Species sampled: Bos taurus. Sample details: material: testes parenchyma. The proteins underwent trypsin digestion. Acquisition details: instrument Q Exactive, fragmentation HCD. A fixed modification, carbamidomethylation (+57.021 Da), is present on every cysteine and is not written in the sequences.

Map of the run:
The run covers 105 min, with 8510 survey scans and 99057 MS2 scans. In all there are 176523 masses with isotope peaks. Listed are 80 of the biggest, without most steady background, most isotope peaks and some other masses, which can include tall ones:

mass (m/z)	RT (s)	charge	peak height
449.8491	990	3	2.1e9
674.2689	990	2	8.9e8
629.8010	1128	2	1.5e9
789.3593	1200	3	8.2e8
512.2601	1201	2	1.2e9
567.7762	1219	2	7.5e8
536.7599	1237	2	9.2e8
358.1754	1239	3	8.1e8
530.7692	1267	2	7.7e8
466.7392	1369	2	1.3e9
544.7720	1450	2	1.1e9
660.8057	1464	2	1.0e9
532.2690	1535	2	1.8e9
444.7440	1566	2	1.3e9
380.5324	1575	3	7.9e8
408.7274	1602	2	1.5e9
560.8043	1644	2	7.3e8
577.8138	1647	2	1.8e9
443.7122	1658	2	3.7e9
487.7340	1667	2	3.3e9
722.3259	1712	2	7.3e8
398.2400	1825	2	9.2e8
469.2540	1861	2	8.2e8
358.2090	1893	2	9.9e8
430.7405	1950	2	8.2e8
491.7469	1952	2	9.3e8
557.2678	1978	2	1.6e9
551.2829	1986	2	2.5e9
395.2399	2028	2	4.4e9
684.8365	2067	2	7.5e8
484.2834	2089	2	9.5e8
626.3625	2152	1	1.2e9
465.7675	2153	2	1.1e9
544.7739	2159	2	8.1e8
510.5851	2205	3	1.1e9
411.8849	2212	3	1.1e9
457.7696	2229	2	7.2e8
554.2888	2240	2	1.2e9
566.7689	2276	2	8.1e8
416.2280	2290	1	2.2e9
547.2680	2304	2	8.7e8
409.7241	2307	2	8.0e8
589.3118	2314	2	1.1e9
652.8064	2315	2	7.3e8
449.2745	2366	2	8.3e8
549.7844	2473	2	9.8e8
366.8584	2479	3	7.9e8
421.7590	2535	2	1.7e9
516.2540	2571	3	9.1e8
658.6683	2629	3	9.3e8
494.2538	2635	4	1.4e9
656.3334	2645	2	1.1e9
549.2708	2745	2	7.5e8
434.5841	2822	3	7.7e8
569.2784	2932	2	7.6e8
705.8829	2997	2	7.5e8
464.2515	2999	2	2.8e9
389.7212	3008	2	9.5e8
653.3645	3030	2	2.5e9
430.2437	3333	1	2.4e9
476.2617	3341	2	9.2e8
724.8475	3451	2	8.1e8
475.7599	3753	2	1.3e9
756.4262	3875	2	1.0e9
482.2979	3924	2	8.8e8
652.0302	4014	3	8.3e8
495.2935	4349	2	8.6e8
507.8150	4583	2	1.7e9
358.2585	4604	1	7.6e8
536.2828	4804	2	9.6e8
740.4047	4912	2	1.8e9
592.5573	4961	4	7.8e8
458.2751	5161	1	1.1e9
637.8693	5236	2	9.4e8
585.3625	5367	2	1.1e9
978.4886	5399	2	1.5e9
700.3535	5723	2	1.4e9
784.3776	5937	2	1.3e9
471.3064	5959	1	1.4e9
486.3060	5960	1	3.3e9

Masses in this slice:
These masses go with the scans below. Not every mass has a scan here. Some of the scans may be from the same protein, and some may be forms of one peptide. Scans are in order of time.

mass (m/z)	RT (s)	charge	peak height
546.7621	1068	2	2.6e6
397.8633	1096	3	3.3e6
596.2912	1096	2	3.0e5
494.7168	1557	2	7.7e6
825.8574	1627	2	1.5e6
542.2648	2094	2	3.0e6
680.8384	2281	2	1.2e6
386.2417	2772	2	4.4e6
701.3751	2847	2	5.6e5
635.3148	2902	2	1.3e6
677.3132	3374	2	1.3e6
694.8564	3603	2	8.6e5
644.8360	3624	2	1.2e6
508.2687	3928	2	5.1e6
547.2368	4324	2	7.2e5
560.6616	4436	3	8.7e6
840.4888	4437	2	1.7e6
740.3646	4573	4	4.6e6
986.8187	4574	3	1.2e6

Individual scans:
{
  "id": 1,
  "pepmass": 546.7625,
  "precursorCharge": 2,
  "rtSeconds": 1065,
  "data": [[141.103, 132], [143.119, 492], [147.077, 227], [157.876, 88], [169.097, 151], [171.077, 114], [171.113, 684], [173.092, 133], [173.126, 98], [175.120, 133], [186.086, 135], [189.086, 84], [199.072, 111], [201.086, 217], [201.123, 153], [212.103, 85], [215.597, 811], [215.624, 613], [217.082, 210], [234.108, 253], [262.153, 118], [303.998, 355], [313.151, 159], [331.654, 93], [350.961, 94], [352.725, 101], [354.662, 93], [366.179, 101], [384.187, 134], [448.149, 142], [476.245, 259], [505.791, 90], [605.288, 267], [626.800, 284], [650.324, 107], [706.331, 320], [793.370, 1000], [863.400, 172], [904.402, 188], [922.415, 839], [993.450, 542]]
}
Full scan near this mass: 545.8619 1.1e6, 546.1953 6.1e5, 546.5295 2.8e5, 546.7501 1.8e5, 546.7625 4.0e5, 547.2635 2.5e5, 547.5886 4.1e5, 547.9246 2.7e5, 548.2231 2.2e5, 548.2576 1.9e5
Rank 1: VAESTEDVSR
How sure: secure
From: Vacuolar protein sorting 13 homolog C (VPS13C, E1BPX1)
Explained peaks: y1 +R at 175.120 | y2 +S at 262.153 | y4 +DV at 476.245 | y5 +E at 605.288 | y6 +T at 706.331 | y7 +S at 793.370 | y8 +E at 922.415 | y9 +A at 993.450 | b2 +VA at 171.113 | y8-H2O at 904.402 | a2 at 143.119 | int ST-H2O at 171.077 | int AE-CO at 173.092 | int ST at 189.086 | int ES-H2O at 199.072 | int AE at 201.086 | int ES at 217.082

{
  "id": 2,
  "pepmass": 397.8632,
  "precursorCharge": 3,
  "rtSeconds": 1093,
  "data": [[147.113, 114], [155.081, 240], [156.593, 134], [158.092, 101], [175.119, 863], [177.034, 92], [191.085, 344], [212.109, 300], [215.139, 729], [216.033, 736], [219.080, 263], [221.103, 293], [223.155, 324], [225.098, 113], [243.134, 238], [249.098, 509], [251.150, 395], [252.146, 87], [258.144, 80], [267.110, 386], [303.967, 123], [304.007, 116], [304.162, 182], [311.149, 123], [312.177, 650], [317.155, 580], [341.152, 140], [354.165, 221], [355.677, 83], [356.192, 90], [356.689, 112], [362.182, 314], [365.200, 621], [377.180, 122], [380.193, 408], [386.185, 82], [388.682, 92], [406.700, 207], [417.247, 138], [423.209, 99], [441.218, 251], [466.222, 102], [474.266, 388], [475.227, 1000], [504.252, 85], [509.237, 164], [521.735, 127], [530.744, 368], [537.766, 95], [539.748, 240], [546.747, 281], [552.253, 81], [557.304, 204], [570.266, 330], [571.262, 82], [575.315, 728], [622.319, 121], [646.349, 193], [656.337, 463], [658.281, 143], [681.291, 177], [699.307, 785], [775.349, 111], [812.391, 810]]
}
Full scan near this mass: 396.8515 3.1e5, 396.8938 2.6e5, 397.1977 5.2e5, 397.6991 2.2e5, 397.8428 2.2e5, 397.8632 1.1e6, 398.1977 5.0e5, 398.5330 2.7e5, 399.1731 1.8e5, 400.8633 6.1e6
Rank 1: LEHLEEEHR
How sure: secure
From: Plectin (PLEC, A0A3Q1MRS3)
Explained peaks: y1 +R at 175.119 | y2 +H at 312.177 | y2++ at 156.593 | y3 +E at 441.218 | y4 +E at 570.266 | y5 +E at 699.307 | y6 +L at 812.391 | y6++ at 406.700 | y7++ +H at 475.227 | y7+++ at 317.155 | y8++ +E at 539.748 | b2 +LE at 243.134 | b3 +H at 380.193 | b5 +LE at 622.319 | b8++ +EEH at 509.237 | y1-NH3 at 158.092 | y3-H2O at 423.209 | y3-H2O++ at 212.109 | y4-H2O at 552.253 | y5-H2O at 681.291 | y5-H2O++ at 341.152 | y7-H2O++ at 466.222 | y8-H2O++ at 530.744 | b3-H2O at 362.182 | a2 at 215.139 | int HL-CO at 223.155 | int EH-H2O at 249.098 | int HL at 251.150 | int EH at 267.110

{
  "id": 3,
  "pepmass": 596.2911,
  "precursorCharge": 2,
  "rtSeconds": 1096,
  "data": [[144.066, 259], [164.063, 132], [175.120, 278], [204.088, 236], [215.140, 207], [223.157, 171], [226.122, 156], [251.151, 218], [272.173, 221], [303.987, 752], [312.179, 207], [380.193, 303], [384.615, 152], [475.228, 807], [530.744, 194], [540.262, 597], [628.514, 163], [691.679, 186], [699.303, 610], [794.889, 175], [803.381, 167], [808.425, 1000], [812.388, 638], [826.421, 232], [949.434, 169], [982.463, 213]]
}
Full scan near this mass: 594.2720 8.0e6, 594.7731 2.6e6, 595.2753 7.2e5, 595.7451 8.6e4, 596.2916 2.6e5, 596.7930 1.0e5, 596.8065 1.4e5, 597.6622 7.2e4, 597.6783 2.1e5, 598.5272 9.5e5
The same neutral mass as scan 2, in a different charge state and at about the same time. Shared peaks include that scan's b3, y1, y2, y5, y6 and y7++.
Rank 1: LEHLEEEHR
How sure: secure
From: Plectin (PLEC, A0A3Q1MRS3)
Explained peaks: y1 +R at 175.120 | y2 +H at 312.179 | y5 +EEE at 699.303 | y6 +L at 812.388 | y7 +H at 949.434 | y7++ at 475.228 | b3 +LEH at 380.193 | y8-H2O++ at 530.744 | a2 at 215.140 | int HL-CO at 223.157 | int HL at 251.151

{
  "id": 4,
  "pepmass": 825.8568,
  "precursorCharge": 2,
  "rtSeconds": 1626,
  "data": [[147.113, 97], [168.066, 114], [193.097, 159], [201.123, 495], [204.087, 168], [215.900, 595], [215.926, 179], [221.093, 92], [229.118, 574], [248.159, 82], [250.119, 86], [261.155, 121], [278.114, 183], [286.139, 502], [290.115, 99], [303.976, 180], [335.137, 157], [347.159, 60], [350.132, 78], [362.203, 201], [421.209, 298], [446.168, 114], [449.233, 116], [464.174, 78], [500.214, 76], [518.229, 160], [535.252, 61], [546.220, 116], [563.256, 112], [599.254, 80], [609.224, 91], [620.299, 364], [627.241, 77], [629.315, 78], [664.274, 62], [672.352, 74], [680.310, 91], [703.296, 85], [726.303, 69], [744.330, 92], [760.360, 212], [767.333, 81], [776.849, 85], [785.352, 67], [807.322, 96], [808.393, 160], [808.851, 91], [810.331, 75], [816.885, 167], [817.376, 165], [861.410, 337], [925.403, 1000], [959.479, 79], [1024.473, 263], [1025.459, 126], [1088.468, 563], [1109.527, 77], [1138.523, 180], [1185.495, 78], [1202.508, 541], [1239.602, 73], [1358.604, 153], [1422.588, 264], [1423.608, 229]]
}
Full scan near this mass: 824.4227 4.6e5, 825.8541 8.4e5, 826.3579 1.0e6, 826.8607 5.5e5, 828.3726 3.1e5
Rank 1: VEGYNYTGM(+15.99)GNSTNK
How sure: secure
From: ATP-dependent RNA helicase A (DHX9, Q28141)
Explained peaks: y1 +K at 147.113 | y2 +N at 261.155 | y3 +T at 362.203 | y4 +S at 449.233 | y6 +GN at 620.299 | y7 +M(+15.99) at 767.333 | y9 +TG at 925.403 | y10 +Y at 1088.468 | y11 +N at 1202.508 | y13 +GY at 1422.588 | b2 +VE at 229.118 | b3 +G at 286.139 | b6 +YNY at 726.303 | y8-CH4SO at 760.360 | y8-NH3 at 807.322 | y9-CH4SO at 861.410 | y10-CH4SO at 1024.473 | b5-NH3 at 546.220 | b7-NH3 at 810.331 | a2 at 201.123 | int GY-CO at 193.097 | int GY at 221.093 | int YN-CO at 250.119 | int YN at 278.114 | int GYN at 335.137 | int EGY at 350.132 | int EGYN at 464.174

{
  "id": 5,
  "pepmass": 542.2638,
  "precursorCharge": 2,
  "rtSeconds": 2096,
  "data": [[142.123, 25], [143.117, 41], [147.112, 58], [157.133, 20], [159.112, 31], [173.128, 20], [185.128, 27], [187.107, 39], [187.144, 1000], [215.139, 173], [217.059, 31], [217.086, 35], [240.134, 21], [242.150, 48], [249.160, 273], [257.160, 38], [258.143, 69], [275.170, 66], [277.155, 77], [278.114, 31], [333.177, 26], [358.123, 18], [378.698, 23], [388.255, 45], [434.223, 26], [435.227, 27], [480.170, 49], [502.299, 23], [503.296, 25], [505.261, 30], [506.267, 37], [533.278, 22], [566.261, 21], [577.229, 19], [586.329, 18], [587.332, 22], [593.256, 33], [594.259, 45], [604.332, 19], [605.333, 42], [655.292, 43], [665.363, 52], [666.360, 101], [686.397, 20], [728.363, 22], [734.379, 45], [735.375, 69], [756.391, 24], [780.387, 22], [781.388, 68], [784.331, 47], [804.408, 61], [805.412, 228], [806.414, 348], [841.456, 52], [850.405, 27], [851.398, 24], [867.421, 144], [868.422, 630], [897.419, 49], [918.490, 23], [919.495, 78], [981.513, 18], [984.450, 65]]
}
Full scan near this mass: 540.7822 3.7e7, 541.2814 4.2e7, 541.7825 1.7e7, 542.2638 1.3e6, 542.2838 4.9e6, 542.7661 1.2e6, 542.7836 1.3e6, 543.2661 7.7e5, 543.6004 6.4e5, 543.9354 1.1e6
Rank 1: VSLESEYEK
How sure: probable
From: Cytochrome c oxidase assembly protein COX16 homolog, mitochondrial (COX16, Q2NKS2)
Explained peaks: y1 +K at 147.112 | y5 at 655.292 | y6 +E at 784.331 | y7 +L at 897.419 | y8 +S at 984.450 | b2 +VS at 187.107 | y2-H2O at 258.143 | a2 at 159.112
Probable second peptide in the scan: YLAEVATGEK [z=2] - b2 at 277.155 | y3 at 333.177 | y4 at 434.223 | y5 at 505.261 | y6 at 604.332 | y8 at 804.408 | b8 at 805.412

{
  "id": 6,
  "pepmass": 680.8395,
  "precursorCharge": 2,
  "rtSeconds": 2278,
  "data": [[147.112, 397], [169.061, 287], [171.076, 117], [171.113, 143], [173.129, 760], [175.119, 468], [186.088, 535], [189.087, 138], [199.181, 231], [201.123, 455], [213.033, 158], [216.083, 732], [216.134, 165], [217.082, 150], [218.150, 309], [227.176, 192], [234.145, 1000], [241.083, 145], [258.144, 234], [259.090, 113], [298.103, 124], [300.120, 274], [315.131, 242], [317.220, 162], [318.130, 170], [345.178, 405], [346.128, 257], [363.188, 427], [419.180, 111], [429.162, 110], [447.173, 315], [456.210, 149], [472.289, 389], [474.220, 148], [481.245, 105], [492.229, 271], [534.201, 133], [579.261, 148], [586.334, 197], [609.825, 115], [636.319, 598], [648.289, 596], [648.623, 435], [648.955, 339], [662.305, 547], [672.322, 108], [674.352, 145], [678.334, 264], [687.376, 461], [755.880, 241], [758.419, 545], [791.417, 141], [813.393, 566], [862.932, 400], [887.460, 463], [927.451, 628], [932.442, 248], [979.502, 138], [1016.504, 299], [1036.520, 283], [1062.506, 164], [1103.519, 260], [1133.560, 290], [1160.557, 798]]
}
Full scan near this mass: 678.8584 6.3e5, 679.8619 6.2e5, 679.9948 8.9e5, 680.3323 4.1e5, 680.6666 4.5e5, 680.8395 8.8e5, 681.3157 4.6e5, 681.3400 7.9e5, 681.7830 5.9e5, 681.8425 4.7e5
Rank 1: SLGSEEATNPISR
How sure: secure
From: Nuclear FMR1 interacting protein 2 (NUFIP2, A0AAA9TDA2)
Explained peaks: y1 +R at 175.119 | y4 +PIS at 472.289 | y5 +N at 586.334 | y6 +T at 687.376 | y7 +A at 758.419 | y8 +E at 887.460 | y9 +E at 1016.504 | y11 +GS at 1160.557 | b2 +SL at 201.123 | b3 +G at 258.144 | b4 +S at 345.178 | b5 +E at 474.220 | b5-H2O at 456.210 | a2 at 173.129 | parent-NH3++ at 672.322 | int SEE at 346.128

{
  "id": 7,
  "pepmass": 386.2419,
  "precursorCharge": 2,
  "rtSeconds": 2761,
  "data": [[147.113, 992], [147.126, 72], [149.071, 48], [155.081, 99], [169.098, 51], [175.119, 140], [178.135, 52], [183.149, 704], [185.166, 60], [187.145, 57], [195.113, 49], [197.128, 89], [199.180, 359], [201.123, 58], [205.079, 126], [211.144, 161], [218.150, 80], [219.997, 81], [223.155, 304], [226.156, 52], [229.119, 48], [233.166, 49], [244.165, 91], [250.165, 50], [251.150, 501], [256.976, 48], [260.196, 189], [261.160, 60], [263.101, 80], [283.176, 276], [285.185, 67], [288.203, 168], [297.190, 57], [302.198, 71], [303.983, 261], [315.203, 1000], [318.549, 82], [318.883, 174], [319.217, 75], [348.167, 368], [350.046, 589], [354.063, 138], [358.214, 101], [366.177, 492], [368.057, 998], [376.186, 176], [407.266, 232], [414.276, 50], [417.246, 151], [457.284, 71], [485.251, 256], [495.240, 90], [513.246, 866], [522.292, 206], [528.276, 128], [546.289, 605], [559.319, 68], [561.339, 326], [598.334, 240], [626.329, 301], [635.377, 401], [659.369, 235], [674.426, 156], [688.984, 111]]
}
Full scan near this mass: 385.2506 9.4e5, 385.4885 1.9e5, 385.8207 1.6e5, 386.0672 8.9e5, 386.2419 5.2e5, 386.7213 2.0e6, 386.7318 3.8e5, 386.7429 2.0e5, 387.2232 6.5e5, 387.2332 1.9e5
Rank 1: PIFVPAK
How sure: probable
Explained peaks: y1 +K at 147.113 | y2 +A at 218.150 | y3 +P at 315.203 | y4 +V at 414.276 | y5 +F at 561.339 | y6 +I at 674.426 | b2 +PI at 211.144 | b3 +F at 358.214 | b4 +V at 457.284 | y2-NH3 at 201.123 | y3-H2O at 297.190 | a2 at 183.149

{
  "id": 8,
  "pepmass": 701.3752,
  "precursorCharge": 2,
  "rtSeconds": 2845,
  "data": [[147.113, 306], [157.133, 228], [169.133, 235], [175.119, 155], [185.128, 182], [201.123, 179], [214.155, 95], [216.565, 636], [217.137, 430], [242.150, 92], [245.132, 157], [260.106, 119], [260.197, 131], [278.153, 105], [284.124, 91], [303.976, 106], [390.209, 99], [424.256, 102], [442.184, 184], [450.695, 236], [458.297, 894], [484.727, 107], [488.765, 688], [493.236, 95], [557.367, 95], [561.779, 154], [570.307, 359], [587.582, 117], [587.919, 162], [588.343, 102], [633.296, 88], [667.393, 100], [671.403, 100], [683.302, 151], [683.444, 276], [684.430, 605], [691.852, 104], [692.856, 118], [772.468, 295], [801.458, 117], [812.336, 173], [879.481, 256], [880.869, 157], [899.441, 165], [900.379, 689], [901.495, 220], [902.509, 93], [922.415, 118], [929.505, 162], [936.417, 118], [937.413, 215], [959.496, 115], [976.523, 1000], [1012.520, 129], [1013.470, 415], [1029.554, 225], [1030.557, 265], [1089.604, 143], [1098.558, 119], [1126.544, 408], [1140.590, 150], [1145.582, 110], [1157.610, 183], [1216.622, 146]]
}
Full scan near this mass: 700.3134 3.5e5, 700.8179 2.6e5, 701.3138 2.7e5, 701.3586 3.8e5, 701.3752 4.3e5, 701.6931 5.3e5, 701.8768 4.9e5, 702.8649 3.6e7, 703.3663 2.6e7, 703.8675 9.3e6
Rank 1: IMQQETNVPTLK
How sure: secure
From: Nuclear FMR1 interacting protein 2 (NUFIP2, A0AAA9TDA2)
Explained peaks: y1 +K at 147.113 | y2 +L at 260.197 | y4 +PT at 458.297 | y5 +V at 557.367 | y6 +N at 671.403 | y7 +T at 772.468 | y8 +E at 901.495 | y9 +Q at 1029.554 | y10 +Q at 1157.610 | b2 +IM at 245.132 | y9-NH3 at 1012.520 | y10-NH3 at 1140.590 | y10-H2O++ at 570.307 | a2 at 217.137 | parent-NH3++ at 692.856 | y9 isotope at 1030.557

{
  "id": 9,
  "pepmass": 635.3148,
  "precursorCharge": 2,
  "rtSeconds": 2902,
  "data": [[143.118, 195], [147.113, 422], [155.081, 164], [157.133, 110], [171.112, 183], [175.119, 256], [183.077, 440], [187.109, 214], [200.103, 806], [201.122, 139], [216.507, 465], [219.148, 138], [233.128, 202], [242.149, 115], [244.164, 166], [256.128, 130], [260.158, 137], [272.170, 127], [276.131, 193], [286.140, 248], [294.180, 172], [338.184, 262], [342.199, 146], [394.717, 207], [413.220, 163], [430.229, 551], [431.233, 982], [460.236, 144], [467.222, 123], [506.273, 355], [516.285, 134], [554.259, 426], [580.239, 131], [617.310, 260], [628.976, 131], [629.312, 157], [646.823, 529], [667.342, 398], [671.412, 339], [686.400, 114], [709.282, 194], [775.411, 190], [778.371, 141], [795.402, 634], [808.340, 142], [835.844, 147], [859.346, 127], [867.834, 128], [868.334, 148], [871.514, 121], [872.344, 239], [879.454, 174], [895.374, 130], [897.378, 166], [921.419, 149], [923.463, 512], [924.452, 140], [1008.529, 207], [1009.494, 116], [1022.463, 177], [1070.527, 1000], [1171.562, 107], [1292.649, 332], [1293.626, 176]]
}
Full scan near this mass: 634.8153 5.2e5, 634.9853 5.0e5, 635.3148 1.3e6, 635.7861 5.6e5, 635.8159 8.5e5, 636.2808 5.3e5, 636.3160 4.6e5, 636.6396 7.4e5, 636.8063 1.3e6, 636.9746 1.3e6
Rank 1: AQFQQLSEYR
How sure: secure
From: GDH/6PGL endoplasmic bifunctional protein (SPSB1, A0AAA9SPV0)
Explained peaks: y1 +R at 175.119 | y2 +Y at 338.184 | y3 +E at 467.222 | y4 +S at 554.259 | y5 +L at 667.342 | y6 +Q at 795.402 | y7 +Q at 923.463 | y8 +F at 1070.527 | b2 +AQ at 200.103 | y6-NH3 at 778.371 | b2-NH3 at 183.077

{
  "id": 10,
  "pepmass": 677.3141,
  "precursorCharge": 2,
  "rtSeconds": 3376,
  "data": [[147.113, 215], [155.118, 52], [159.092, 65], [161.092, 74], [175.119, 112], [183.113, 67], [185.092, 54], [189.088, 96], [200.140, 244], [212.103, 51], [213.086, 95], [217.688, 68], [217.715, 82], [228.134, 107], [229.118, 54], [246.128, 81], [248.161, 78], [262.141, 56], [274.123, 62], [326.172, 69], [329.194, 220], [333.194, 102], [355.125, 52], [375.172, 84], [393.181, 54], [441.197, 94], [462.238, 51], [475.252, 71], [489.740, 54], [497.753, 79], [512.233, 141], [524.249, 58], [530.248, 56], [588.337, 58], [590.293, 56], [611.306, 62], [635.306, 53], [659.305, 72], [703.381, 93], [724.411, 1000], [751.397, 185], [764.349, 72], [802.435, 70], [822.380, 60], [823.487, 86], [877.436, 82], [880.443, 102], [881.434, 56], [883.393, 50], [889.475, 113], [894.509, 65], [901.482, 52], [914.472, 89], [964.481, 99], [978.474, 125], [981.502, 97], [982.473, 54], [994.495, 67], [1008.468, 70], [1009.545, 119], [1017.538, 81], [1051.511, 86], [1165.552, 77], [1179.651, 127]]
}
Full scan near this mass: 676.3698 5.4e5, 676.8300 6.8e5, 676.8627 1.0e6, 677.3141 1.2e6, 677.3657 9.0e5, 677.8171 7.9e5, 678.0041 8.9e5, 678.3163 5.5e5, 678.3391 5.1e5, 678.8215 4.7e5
Rank 1: TSNSSLEEIMDK
How sure: secure
From: Vacuolar protein sorting 13 homolog C (VPS13C, E1BPX1)
Explained peaks: y1 +K at 147.113 | y2 +D at 262.141 | y3 +M at 393.181 | y5 +EI at 635.306 | y6 +E at 764.349 | y7 +L at 877.436 | y8 +S at 964.481 | y9 +S at 1051.511 | y10 +N at 1165.552 | b2 +TS at 189.088 | y3-H2O at 375.172 | a2 at 161.092
Probable second peptide in the scan: ETIDAVPNAIPGR [z=2] - y1 at 175.119 | y3 at 329.194 | b5 at 530.248 | y7 at 724.411 | y8 at 823.487 | y10 at 1009.545

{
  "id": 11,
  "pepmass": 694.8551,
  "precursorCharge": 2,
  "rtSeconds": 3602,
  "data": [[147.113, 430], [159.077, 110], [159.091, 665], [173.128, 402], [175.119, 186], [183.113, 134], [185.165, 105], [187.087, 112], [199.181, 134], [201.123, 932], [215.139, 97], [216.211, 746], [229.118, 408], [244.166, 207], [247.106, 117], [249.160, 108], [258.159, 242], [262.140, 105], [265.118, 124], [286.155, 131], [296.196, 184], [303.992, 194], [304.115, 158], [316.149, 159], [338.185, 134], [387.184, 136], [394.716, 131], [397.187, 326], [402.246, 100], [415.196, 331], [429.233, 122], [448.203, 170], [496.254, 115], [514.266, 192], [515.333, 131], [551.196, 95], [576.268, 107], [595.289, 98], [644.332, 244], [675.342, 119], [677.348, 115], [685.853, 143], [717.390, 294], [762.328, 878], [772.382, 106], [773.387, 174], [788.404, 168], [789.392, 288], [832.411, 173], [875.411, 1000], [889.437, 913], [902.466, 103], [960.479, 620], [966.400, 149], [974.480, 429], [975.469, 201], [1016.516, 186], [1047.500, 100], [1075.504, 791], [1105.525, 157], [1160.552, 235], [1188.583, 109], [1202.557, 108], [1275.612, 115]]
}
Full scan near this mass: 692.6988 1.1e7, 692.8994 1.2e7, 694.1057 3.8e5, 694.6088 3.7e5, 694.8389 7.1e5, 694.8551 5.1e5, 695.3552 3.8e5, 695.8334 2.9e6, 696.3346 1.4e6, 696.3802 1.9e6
Rank 1: LSLDAGN(+0.98)SDLQVR
How sure: secure
From: Carbohydrate sulfotransferase (CHST14, A3KMX1)
Explained peaks: y1 +R at 175.119 | y3 +QV at 402.246 | y4 +L at 515.333 | y6 +SD at 717.390 | y7 +N(+0.98) at 832.411 | y8 +G at 889.437 | y9 +A at 960.479 | y10 +D at 1075.504 | y11 +L at 1188.583 | y12 +S at 1275.612 | b2 +LS at 201.123 | b4 +LD at 429.233 | b2-H2O at 183.113 | b3-H2O at 296.196 | a2 at 173.128 | parent-H2O++ at 685.853 | int SLD at 316.149 | int SLDA at 387.184

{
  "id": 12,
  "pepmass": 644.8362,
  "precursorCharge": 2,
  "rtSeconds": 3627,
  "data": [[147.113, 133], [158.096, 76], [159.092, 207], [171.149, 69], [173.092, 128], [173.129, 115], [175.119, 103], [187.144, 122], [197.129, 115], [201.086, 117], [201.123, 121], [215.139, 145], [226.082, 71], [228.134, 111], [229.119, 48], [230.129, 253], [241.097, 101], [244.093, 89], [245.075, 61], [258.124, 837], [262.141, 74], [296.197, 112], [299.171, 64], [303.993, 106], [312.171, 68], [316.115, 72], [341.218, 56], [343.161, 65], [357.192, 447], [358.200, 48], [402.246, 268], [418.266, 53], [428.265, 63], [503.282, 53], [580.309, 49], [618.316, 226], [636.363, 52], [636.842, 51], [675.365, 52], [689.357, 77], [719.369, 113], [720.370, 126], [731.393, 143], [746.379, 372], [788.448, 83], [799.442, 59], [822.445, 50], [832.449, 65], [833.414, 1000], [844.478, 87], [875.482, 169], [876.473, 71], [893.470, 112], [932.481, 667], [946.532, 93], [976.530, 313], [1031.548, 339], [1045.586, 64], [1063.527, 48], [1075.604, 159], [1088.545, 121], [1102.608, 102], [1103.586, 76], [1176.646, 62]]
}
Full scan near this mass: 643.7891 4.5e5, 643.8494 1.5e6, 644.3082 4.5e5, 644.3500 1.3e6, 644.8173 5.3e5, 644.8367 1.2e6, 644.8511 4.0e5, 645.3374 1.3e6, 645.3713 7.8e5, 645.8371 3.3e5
Rank 1: WAVVSGATDGIGR
How sure: secure
From: Inactive hydroxysteroid dehydrogenase-like protein 1 (HSDL1, A5PJF6)
Explained peaks: y1 +R at 175.119 | y4 +GIG at 402.246 | y6 +TD at 618.316 | y7 +A at 689.357 | y8 +G at 746.379 | y9 +S at 833.414 | y10 +V at 932.481 | y11 +V at 1031.548 | b2 +WA at 258.124 | b3 +V at 357.192 | a2 at 230.129 | int AT at 173.092 | int GIG at 228.134 | int DGIG at 343.161 | imm W at 159.092
Probable second peptide in the scan: LTVTSLQETGLK [z=2] - y1 at 147.113 | b2 at 215.139 | y4 at 418.266 | y6 at 675.365 | y7 at 788.448 | y8 at 875.482 | y9 at 976.530 | y10 at 1075.604 | y11 at 1176.646

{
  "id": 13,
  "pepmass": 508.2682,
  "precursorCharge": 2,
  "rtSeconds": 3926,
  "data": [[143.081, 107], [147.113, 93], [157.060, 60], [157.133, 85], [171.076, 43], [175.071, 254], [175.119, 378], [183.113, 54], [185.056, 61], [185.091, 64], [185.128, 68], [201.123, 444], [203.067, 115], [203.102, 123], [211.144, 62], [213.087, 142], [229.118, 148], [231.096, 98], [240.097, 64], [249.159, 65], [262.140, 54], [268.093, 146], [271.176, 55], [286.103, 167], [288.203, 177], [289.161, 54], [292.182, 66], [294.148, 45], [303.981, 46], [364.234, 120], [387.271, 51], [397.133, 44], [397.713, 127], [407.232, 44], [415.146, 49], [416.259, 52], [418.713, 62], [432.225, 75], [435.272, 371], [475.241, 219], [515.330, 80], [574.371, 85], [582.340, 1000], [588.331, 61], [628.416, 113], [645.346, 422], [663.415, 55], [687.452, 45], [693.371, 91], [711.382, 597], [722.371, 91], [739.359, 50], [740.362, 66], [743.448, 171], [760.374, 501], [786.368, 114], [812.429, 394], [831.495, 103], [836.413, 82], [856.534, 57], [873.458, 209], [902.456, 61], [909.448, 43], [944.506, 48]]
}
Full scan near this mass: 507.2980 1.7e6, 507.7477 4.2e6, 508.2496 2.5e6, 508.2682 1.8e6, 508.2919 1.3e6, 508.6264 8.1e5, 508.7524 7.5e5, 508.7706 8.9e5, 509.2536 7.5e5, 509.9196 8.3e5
Rank 1: AALDGLWNR
How sure: secure
From: GDH/6PGL endoplasmic bifunctional protein (SPSB1, A0AAA9SPV0)
Explained peaks: y1 +R at 175.119 | y2 +N at 289.161 | y3 +W at 475.241 | y4 +L at 588.331 | y5 +G at 645.346 | y6 +D at 760.374 | y7 +L at 873.458 | b2 +AA at 143.081

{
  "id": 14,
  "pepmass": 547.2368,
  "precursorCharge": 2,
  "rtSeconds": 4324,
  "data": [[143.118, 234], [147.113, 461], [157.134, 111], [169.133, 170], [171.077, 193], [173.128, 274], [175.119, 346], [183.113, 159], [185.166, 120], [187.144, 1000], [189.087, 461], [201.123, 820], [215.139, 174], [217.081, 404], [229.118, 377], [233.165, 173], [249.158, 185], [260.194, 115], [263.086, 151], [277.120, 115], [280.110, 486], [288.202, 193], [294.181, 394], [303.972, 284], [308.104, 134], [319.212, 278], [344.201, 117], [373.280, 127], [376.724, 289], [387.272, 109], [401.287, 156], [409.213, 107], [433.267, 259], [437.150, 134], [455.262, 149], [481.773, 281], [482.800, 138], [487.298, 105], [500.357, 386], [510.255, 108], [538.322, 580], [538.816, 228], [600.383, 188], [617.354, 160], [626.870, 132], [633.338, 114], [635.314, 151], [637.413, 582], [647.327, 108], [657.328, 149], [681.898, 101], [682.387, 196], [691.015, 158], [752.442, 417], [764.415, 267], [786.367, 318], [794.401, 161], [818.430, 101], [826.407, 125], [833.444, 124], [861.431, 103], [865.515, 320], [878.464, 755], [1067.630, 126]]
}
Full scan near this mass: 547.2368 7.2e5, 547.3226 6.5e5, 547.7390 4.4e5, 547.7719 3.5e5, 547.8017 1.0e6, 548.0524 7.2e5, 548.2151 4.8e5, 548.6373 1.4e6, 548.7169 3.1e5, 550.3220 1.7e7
Rank 1: CFEFTDFK
How sure: probable
From: Vacuolar protein sorting 13 homolog C (VPS13C, E1BPX1)
Explained peaks: y1 +K at 147.113 | y2 +F at 294.181 | y3 +D at 409.213 | y4 +T at 510.255 | y5 +F at 657.328 | y6 +E at 786.367 | b2 +CF at 308.104 | b3 +E at 437.150 | a2 at 280.110
Probable second peptide in the scan: SENFEDLLK [z=2] - b2 at 217.081 | y3 at 373.280 | y5 at 617.354 | y6 at 764.415 | y7 at 878.464

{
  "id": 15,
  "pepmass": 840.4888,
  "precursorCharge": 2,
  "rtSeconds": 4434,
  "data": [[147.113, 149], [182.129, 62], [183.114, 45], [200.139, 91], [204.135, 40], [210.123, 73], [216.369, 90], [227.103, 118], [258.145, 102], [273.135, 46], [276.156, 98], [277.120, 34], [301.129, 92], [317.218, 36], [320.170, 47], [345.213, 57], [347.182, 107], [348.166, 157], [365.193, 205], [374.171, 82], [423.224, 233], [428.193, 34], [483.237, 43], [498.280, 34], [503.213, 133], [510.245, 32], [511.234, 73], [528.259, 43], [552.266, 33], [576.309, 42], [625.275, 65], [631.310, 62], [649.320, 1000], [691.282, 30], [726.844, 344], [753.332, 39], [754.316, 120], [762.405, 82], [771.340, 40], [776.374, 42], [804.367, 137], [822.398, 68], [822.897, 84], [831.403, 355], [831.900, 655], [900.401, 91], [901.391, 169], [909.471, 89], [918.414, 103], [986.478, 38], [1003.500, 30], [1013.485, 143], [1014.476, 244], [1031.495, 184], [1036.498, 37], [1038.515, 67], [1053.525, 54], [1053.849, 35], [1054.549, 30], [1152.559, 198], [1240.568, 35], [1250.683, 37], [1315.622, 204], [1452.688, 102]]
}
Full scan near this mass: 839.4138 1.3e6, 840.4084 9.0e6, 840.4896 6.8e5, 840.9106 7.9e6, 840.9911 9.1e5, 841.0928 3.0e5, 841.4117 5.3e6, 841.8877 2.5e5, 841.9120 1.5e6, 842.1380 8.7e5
Rank 1: IEEIRLEGNPVILGK
How sure: probable
From: Mimecan (OGN, P19879)
Explained peaks: y1 +K at 147.113 | y2 +G at 204.135 | y3 +L at 317.218 | b9 at 1054.549 | b10++ +P at 576.309 | b11 +V at 1250.683
Probable second peptide in the scan: QVHYNEFIPEFEK [z=2] - y2 at 276.156 | b3 at 365.193 | y3 at 423.224 | b4 at 528.259 | y4 at 552.266 | y5 at 649.320 | y6 at 762.405 | b6 at 771.340 | y7 at 909.471 | b7 at 918.414 | b8 at 1031.495 | y8 at 1038.515 | y9 at 1152.559 | y10 at 1315.622 | y11 at 1452.688

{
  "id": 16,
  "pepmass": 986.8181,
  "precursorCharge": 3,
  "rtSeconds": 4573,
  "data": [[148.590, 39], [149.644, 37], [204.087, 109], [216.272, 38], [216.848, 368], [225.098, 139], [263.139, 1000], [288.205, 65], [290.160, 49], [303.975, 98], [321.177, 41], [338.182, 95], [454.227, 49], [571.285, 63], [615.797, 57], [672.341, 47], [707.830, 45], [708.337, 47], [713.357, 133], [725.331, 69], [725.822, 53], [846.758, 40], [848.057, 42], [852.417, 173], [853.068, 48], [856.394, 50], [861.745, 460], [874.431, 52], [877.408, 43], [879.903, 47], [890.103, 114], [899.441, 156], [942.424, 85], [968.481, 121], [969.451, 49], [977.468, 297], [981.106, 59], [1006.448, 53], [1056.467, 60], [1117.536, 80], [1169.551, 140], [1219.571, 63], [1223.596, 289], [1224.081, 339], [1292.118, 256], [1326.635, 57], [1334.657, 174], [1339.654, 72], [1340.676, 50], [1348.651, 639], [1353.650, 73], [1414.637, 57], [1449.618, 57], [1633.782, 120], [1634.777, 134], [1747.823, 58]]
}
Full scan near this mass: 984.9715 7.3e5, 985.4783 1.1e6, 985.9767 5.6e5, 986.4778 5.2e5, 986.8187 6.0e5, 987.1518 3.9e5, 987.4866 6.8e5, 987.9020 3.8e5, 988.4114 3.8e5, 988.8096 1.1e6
Rank 1: VVGGREN(+0.98)GGDNLPSPTGSGDRPLPDHIPF
How sure: probable
From: Tumor protein D52-like 2 (TPD52L2, Q3SYU8)
Explained peaks: y2 +PF at 263.139 | b7 at 713.357 | b10 +GGD at 942.424 | b11 +N at 1056.467 | b12 +L at 1169.551 | b14 +PS at 1353.650 | b23++ at 1117.536 | b25++ +PD at 1223.596 | b26++ +H at 1292.118 | b27++ +I at 1348.651 | b27-H2O++ at 1339.654

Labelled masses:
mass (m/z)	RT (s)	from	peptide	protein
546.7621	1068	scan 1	VAESTEDVSR	VPS13C
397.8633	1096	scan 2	LEHLEEEHR	PLEC
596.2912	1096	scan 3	LEHLEEEHR	PLEC
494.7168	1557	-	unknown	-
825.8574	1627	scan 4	VEGYNYTGM(+15.99)GNSTNK	DHX9
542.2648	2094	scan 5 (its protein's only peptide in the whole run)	VSLESEYEK	COX16 (rests on one peptide)
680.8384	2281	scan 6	SLGSEEATNPISR	NUFIP2
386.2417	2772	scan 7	PIFVPAK	-
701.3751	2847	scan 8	IMQQETNVPTLK	NUFIP2
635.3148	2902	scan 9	AQFQQLSEYR	SPSB1
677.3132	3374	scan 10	TSNSSLEEIMDK	VPS13C
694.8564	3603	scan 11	LSLDAGN(+0.98)SDLQVR	CHST14
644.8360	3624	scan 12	WAVVSGATDGIGR	HSDL1
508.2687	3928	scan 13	AALDGLWNR	SPSB1
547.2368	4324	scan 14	CFEFTDFK	VPS13C
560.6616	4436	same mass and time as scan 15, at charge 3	IEEIRLEGNPVILGK	OGN
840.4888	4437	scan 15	IEEIRLEGNPVILGK	OGN
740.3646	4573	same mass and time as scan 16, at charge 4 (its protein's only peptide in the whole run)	VVGGREN(+0.98)GGDNLPSPTGSGDRPLPDHIPF	TPD52L2 (rests on one peptide)
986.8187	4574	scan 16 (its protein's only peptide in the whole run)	VVGGREN(+0.98)GGDNLPSPTGSGDRPLPDHIPF	TPD52L2 (rests on one peptide)

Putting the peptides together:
- Scans 1, 10 and 14: 3 peptides of Vacuolar protein sorting 13 homolog C (VPS13C, E1BPX1). These scans cover residues 733-744, 1482-1489 and 3584-3593 of its 3753 residues.
- Scans 6 and 8: 2 peptides of Nuclear FMR1 interacting protein 2 (NUFIP2, A0AAA9TDA2). These scans cover residues 112-124 and 246-257 of its 697 residues.
- Scans 9 and 13: 2 peptides of GDH/6PGL endoplasmic bifunctional protein (SPSB1, A0AAA9SPV0). These scans cover residues 112-121 and 235-243 of its 804 residues.